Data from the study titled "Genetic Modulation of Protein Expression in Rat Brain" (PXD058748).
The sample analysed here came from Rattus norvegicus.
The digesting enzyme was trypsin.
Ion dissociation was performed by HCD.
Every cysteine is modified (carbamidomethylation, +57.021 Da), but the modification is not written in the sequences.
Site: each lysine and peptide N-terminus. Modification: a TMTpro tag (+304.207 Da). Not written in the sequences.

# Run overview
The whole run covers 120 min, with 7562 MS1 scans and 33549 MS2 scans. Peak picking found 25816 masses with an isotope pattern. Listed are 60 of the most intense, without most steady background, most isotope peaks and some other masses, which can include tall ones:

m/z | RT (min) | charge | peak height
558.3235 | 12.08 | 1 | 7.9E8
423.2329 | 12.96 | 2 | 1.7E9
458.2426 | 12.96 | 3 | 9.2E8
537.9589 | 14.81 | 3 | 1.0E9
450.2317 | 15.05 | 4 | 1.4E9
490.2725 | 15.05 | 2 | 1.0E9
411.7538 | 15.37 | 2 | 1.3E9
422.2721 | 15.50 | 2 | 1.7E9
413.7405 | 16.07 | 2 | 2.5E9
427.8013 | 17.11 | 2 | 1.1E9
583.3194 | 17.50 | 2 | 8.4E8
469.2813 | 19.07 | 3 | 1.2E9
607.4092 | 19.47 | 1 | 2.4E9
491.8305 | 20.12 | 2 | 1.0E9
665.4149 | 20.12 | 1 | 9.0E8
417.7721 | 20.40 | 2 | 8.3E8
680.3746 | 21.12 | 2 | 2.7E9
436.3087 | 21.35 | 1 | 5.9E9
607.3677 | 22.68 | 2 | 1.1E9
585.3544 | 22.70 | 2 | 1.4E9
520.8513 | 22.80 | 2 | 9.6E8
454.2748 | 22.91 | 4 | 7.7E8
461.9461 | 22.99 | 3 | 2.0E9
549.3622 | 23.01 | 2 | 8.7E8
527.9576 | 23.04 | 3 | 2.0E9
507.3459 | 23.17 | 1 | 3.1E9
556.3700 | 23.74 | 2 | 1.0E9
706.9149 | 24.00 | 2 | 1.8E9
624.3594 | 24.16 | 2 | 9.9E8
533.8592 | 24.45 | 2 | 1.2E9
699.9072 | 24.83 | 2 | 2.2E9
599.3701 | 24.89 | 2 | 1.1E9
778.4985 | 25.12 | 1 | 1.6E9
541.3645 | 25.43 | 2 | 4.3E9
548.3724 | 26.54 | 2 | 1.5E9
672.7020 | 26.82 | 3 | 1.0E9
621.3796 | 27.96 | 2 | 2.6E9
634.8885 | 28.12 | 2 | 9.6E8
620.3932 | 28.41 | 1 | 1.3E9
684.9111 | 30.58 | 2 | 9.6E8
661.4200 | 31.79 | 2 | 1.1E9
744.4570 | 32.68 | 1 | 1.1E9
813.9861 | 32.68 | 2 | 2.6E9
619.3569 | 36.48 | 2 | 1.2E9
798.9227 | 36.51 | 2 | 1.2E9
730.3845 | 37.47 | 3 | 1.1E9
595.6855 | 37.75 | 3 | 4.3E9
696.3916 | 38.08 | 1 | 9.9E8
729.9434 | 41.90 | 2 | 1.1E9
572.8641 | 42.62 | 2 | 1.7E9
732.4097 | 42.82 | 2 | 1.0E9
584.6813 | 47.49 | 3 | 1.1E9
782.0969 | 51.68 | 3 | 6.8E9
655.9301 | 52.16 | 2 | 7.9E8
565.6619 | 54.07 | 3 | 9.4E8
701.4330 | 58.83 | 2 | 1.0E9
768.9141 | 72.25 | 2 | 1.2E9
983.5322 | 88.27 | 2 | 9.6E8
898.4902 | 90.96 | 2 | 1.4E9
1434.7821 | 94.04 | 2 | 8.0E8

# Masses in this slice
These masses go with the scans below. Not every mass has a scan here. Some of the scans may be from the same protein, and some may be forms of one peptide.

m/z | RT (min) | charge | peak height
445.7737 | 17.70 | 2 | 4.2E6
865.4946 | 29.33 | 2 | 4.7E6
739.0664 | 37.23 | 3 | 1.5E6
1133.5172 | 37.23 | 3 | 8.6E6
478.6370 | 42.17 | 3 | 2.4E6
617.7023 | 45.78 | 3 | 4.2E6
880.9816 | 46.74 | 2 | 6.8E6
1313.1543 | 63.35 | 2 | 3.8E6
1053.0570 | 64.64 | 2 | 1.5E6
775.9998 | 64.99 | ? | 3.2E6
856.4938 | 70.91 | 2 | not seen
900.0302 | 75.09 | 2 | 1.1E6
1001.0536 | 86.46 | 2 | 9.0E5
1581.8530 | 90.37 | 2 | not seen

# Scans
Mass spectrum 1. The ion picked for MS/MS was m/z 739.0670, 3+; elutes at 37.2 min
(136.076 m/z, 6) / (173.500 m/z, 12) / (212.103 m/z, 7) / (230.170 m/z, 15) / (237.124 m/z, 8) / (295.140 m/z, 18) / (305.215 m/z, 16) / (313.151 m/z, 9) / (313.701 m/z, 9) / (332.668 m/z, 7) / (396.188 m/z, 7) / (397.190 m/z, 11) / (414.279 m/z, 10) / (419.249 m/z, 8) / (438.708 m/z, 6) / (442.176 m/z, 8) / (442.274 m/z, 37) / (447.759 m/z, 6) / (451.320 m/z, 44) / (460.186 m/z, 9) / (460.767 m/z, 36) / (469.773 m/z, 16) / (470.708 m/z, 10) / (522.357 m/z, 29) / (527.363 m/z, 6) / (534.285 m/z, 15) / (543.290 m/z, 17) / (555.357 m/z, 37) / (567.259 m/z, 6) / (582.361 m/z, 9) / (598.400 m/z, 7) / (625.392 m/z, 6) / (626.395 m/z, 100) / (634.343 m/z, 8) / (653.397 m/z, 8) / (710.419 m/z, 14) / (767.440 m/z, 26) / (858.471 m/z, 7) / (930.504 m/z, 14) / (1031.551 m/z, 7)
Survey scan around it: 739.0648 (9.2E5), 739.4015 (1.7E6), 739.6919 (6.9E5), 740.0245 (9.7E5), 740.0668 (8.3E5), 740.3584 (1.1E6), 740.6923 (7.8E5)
Top candidate: HLAPGGTM[Oxidation]VTYGGMAK [very high]
Peak labels:
136.076 → imm(Y)
212.103 → int. PGG
305.215 → tag ion
313.151 → int. PGGT
313.701 → b3^2
414.279 → a1
419.249 → b6^2
442.274 → b1
451.320 → y1
460.186 → int. PGGTM[Oxidation]
460.767 → b7-H2O^2
469.773 → b7^2
522.357 → y2
527.363 → a2
534.285 → b8-H2O^2
543.290 → b8^2
555.357 → b2
598.400 → a3
626.395 → b3
634.343 → b10-H2O^2
653.397 → y3
710.419 → y4
767.440 → y5
930.504 → y6
1031.551 → y7

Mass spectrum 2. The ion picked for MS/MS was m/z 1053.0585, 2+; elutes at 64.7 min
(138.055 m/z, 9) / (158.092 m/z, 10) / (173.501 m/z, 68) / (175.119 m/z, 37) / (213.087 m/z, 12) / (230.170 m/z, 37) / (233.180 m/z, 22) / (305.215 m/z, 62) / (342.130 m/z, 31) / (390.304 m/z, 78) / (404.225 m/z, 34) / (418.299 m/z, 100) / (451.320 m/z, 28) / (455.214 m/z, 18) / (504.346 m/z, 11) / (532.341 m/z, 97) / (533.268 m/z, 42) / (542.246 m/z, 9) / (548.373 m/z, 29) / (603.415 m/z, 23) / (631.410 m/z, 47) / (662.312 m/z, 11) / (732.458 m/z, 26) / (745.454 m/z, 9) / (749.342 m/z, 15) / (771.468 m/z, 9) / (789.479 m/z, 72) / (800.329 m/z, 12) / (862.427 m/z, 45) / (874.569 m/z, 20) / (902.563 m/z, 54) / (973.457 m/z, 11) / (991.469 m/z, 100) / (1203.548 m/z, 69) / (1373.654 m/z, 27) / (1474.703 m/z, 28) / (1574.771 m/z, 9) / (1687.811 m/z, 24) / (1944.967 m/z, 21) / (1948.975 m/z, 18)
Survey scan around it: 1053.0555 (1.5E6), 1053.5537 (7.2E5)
Top candidate: INVTGIPDELSEEQTR [very high]
Peak labels:
158.092 → y1-NH3
175.119 → y1
213.087 → int. PD
305.215 → tag ion
342.130 → int. PDE
390.304 → a1
404.225 → y3
418.299 → b1
455.214 → int. IPDE
504.346 → a2
532.341 → b2
533.268 → y4
542.246 → int. PDELS
603.415 → a3
631.410 → b3
662.312 → y5
732.458 → b4
749.342 → y6
771.468 → b5-H2O
789.479 → b5
862.427 → y7
874.569 → a6
902.563 → b6
973.457 → y8-H2O
991.469 → y8
1203.548 → y10
1373.654 → y12
1474.703 → y13
1687.811 → y15

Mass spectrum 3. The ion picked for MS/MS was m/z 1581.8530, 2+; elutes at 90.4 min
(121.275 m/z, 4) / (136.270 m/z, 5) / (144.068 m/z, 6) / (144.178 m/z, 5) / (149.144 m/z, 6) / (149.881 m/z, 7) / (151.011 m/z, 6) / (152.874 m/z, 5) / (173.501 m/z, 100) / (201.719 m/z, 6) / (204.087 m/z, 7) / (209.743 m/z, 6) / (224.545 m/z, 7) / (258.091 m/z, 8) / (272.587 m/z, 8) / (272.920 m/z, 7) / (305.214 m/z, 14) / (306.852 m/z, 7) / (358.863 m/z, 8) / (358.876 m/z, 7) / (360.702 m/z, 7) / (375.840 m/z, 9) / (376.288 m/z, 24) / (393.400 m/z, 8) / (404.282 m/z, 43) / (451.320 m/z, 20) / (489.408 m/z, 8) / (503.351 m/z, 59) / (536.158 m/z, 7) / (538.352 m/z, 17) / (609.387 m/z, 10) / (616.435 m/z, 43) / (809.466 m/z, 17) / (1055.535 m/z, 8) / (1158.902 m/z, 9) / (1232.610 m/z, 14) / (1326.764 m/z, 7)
Top candidate: VVLPCSVQEYQVGQLYSVAEASK [high]
Peak labels:
258.091 → int. PC
305.214 → tag ion
376.288 → a1
404.282 → b1
451.320 → y1
503.351 → b2
538.352 → y2
609.387 → y3
616.435 → b3
809.466 → y5

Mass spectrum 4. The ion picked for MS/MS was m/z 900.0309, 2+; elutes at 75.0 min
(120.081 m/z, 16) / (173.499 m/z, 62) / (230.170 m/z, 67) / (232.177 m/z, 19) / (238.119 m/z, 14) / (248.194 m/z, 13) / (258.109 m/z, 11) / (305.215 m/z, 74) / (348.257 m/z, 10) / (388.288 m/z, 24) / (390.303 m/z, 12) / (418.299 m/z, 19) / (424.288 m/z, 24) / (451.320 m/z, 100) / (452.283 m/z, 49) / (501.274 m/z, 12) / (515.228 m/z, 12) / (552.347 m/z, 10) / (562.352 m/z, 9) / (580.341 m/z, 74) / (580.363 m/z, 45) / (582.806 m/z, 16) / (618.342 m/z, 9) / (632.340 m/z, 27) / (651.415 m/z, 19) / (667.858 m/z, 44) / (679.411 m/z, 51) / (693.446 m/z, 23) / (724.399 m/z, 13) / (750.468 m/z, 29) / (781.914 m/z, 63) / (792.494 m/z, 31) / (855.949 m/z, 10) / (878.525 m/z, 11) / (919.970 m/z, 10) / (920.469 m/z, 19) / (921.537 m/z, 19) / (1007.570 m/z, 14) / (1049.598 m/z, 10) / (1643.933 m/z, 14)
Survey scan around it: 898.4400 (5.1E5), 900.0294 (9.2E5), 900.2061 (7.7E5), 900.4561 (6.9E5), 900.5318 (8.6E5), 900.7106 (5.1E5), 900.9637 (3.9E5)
Top candidate: FQVLEQGLEK [very high]
Peak labels:
120.081 → imm(F)
258.109 → int. EQ
305.215 → tag ion
424.288 → a1
451.320 → y1
452.283 → b1
552.347 → a2
562.352 → y2-H2O
580.341 → b2
580.363 → y2
651.415 → a3
679.411 → b3
693.446 → y3
750.468 → y4
792.494 → b4
878.525 → y5
921.537 → b5
1007.570 → y6
1049.598 → b6

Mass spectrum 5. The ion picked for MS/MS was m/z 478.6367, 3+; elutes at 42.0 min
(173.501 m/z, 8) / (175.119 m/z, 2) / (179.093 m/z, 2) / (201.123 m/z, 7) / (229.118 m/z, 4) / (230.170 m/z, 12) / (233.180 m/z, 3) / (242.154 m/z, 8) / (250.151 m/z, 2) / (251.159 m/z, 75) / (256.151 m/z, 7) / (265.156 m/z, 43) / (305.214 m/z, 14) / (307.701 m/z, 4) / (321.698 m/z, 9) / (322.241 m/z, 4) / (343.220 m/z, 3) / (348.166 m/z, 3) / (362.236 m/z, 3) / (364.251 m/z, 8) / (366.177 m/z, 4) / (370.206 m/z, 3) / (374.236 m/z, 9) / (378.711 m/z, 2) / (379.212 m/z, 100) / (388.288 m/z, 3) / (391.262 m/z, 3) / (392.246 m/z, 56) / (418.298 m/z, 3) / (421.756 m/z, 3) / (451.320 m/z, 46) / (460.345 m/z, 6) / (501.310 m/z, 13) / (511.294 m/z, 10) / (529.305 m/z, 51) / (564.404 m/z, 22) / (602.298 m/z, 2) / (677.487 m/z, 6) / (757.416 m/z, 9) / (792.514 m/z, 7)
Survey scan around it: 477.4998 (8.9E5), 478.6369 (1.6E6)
Top candidate: SHLDLLK [low]; or SHLDLIK [very low]; or SHLDILK [very low]
Peak labels, taking the likeliest candidate:
201.123 → int. LD-CO
229.118 → int. LD
256.151 → b2-H2O^2
265.156 → b2^2
305.214 → tag ion
321.698 → b3^2
364.251 → a1
366.177 → int. HLD
370.206 → b4-H2O^2
379.212 → b4^2
392.246 → b1
451.320 → y1
501.310 → a2
511.294 → b2-H2O
529.305 → b2
564.404 → y2
677.487 → y3
757.416 → b4
792.514 → y4

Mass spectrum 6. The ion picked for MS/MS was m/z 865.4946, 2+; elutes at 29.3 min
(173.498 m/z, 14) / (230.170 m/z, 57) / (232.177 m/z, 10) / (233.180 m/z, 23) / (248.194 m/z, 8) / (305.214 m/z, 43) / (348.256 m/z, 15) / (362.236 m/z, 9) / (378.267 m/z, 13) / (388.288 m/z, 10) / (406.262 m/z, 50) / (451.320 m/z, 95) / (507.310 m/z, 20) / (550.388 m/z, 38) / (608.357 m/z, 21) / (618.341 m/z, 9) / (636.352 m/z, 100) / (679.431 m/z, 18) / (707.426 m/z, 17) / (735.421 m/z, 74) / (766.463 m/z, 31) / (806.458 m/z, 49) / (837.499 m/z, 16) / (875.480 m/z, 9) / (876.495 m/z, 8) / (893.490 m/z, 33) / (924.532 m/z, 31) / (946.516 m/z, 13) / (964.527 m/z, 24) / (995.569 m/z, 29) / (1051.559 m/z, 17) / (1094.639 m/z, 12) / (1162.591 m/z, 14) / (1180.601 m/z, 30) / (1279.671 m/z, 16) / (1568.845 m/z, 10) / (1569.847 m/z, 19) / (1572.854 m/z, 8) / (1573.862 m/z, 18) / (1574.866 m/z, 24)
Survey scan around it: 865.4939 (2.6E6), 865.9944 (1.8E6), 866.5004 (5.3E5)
Top candidate: TTEVASASEVK [very high]
Peak labels:
305.214 → tag ion
378.267 → a1
406.262 → b1
451.320 → y1
507.310 → b2
550.388 → y2
608.357 → a3
618.341 → b3-H2O
636.352 → b3
679.431 → y3
707.426 → a4
735.421 → b4
766.463 → y4
806.458 → b5
837.499 → y5
875.480 → b6-H2O
893.490 → b6
924.532 → y6
946.516 → b7-H2O
964.527 → b7
995.569 → y7
1051.559 → b8
1094.639 → y8
1162.591 → b9-H2O
1180.601 → b9
1279.671 → b10

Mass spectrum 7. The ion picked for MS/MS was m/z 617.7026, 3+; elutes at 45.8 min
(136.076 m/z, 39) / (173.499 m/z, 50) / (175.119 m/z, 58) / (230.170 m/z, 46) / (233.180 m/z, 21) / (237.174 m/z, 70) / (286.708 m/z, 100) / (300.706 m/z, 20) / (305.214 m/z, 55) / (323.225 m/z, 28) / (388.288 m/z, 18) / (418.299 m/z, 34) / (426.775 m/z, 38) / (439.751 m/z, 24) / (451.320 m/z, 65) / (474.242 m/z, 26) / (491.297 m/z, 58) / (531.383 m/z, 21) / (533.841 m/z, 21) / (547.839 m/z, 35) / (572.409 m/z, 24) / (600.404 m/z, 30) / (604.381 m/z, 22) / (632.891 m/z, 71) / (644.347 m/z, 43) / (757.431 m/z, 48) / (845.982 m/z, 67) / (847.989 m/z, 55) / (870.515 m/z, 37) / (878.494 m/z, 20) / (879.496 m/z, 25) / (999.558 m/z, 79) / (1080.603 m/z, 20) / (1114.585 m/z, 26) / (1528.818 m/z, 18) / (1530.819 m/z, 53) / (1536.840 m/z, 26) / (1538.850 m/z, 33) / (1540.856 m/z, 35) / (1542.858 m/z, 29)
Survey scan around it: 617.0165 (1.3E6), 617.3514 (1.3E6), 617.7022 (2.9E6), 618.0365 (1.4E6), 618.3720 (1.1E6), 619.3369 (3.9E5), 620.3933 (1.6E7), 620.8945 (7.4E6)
Top candidate: KDEILGIANNR [very high]
Peak labels:
175.119 → y1
305.214 → tag ion
426.775 → b2^2
474.242 → y4
491.297 → b3^2
547.839 → b4^2
604.381 → b5^2
632.891 → b6^2
644.347 → y6
757.431 → y7
870.515 → y8
999.558 → y9
1114.585 → y10

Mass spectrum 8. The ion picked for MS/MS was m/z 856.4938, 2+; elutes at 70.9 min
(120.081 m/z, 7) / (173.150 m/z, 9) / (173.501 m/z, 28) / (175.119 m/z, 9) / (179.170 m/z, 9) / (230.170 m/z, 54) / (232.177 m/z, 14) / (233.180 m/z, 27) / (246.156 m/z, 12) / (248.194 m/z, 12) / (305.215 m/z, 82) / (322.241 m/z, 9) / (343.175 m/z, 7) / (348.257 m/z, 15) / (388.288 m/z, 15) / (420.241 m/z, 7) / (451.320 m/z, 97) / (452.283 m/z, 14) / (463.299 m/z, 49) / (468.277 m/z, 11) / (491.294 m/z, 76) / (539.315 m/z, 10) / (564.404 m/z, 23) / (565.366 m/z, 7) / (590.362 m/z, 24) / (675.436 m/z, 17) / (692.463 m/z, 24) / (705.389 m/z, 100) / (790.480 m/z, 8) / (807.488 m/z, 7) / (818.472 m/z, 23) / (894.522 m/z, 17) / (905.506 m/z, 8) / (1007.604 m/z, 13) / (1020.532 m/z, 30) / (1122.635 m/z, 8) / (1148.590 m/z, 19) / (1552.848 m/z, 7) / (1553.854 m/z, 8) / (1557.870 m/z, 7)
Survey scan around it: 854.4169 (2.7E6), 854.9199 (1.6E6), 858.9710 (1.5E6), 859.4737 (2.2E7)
Top candidate: WVDISDQLK [very high]
Peak labels:
305.215 → tag ion
451.320 → y1
463.299 → a1
491.294 → b1
564.404 → y2
590.362 → b2
675.436 → y3-NH3
692.463 → y3
705.389 → b3
790.480 → a4
807.488 → y4
818.472 → b4
894.522 → y5
905.506 → b5
1007.604 → y6
1020.532 → b6
1122.635 → y7
1148.590 → b7

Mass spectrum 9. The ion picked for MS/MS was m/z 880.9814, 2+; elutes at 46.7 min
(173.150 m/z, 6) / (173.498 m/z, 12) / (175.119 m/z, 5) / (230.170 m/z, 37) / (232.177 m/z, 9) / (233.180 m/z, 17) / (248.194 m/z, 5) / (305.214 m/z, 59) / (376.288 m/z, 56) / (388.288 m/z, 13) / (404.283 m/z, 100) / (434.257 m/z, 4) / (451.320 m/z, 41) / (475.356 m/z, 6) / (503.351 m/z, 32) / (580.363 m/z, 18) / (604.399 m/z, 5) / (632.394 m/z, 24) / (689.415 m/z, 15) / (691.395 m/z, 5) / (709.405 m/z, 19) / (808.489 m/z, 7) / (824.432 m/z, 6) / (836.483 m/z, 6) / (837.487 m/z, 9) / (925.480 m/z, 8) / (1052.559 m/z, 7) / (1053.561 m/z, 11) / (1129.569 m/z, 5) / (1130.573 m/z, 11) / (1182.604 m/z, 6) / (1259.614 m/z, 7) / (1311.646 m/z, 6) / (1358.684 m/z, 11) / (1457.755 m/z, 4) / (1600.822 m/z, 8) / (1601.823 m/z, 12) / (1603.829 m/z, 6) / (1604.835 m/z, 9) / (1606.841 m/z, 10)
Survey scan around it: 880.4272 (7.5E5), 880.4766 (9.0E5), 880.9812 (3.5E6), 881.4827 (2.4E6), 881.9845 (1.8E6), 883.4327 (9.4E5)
Top candidate: VVEGFTDEEK [very high]
Peak labels:
305.214 → tag ion
376.288 → a1
404.283 → b1
451.320 → y1
475.356 → a2
503.351 → b2
580.363 → y2
604.399 → a3
632.394 → b3
689.415 → b4
691.395 → y3-H2O
709.405 → y3
808.489 → a5
824.432 → y4
836.483 → b5
925.480 → y5
1052.559 → b7
1129.569 → y7

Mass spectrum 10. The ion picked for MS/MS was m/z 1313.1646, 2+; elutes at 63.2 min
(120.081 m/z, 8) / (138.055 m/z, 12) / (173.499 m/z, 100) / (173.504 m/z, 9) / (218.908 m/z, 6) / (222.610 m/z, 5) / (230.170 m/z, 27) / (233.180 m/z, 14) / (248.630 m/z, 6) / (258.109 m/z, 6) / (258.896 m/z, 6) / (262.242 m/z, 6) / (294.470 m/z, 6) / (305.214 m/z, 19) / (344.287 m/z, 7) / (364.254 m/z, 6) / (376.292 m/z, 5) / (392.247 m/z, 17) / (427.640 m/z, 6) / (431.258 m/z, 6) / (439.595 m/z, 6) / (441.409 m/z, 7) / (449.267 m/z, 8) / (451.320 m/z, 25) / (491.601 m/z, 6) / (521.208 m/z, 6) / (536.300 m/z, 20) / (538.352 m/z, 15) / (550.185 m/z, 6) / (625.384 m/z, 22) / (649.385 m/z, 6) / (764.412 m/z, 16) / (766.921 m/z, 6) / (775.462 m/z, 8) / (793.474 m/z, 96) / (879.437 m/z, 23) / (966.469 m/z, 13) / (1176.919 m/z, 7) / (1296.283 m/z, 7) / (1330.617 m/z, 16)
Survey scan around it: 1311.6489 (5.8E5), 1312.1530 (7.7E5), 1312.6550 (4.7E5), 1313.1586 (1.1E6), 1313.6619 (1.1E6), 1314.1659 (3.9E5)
Top candidate: SGSIDDSFTDFQEVPASSK [very high]
Peak labels:
120.081 → imm(F)
258.109 → int. QE
305.214 → tag ion
364.254 → a1
392.247 → b1
431.258 → b2-H2O
449.267 → b2
451.320 → y1
536.300 → b3
538.352 → y2
625.384 → y3
649.385 → b4
764.412 → b5
775.462 → y5-H2O
793.474 → y5
879.437 → b6
966.469 → b7

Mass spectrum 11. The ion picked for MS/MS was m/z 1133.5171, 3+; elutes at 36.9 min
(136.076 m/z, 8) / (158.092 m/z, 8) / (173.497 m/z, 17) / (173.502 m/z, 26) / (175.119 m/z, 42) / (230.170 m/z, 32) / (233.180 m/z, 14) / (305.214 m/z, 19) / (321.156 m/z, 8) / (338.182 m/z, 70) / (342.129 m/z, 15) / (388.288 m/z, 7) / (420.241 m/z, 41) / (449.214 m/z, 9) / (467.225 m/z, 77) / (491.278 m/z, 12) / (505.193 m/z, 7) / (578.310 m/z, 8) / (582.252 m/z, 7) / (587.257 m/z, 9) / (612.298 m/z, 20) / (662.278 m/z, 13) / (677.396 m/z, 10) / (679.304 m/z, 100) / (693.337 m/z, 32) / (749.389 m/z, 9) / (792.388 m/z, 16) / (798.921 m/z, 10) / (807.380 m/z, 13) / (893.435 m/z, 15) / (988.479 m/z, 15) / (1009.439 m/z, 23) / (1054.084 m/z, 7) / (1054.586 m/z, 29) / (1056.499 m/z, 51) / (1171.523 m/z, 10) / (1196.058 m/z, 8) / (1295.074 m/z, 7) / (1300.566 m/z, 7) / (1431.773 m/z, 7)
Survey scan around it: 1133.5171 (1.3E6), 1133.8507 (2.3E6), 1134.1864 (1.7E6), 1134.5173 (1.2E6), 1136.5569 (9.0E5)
Top candidate: DASDNSDGQNDENKEDYTIPDEYR [very high]
Peak labels:
136.076 → imm(Y)
158.092 → y1-NH3
175.119 → y1
305.214 → tag ion
321.156 → y2-NH3
338.182 → y2
342.129 → int. PDE
420.241 → b1
449.214 → y3-H2O
467.225 → y3
491.278 → b2
505.193 → int. PDEY
578.310 → b3
582.252 → y4
662.278 → y5-NH3
679.304 → y5
693.337 → b4
792.388 → y6
807.380 → b5
893.435 → y7
988.479 → y13^2
1009.439 → b7
1056.499 → y8
1171.523 → y9
1295.074 → b18-H2O^2
1300.566 → y10

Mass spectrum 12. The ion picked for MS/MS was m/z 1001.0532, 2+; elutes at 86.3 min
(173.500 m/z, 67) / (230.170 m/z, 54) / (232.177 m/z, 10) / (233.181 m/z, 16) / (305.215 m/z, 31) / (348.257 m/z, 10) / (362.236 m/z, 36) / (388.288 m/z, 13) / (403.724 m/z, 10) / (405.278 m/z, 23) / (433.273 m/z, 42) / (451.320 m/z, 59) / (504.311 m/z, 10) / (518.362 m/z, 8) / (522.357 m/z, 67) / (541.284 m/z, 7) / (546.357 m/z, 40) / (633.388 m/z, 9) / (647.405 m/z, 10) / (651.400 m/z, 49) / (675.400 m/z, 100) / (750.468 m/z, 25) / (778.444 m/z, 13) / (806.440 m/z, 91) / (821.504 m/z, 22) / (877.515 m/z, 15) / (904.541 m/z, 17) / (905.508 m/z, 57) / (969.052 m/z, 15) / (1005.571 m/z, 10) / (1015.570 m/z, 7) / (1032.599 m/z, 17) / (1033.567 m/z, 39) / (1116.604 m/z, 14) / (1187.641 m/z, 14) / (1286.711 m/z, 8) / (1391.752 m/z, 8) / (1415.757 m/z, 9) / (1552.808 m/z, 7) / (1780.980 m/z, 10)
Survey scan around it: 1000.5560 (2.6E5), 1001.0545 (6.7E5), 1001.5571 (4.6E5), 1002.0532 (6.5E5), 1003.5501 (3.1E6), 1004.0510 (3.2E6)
Top candidate: GALEMVQM[Oxidation]AVEAK [very high]
Peak labels:
305.215 → tag ion
362.236 → b1
405.278 → a2
433.273 → b2
451.320 → y1
518.362 → a3
522.357 → y2
546.357 → b3
633.388 → y3-H2O
647.405 → a4
651.400 → y3
675.400 → b4
750.468 → y4
778.444 → a5
806.440 → b5
821.504 → y5
877.515 → a6
904.541 → y6-CH4SO
905.508 → b6
969.052 → precursor-CH4SO^2
1005.571 → a7
1032.599 → y7-CH4SO
1033.567 → b7
1116.604 → b8-CH4SO
1187.641 → b9-CH4SO
1286.711 → b10-CH4SO
1391.752 → y10-CH4SO
1415.757 → b11-CH4SO

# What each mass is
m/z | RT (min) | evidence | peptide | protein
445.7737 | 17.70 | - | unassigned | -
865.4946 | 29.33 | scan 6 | TTEVASASEVK | Epb41l2
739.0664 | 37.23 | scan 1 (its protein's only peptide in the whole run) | HLAPGGTM[Oxidation]VTYGGMAK | Mecr (rests on one peptide)
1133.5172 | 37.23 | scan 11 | DASDNSDGQNDENKEDYTIPDEYR | Matr3
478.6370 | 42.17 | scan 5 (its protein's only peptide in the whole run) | SHLDLLK (I or L uncertain) | Arfgef3 (rests on one peptide)
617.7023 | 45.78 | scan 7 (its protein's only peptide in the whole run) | KDEILGIANNR | Fermt3 (rests on one peptide)
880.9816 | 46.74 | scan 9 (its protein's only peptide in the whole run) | VVEGFTDEEK | Ube3c (rests on one peptide)
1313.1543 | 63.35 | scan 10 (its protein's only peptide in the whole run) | SGSIDDSFTDFQEVPASSK | Synrg (rests on one peptide)
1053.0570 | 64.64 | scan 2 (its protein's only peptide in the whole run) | INVTGIPDELSEEQTR | Nmi (rests on one peptide)
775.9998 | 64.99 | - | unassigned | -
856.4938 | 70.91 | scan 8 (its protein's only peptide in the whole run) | WVDISDQLK | Nudt9 (rests on one peptide)
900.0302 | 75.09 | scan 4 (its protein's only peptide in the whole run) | FQVLEQGLEK | Olfml1 (rests on one peptide)
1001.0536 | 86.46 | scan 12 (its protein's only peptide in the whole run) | GALEMVQM[Oxidation]AVEAK | Trappc3 (rests on one peptide)
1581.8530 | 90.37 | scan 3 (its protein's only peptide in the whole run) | VVLPCSVQEYQVGQLYSVAEASK | Pitpnb (rests on one peptide)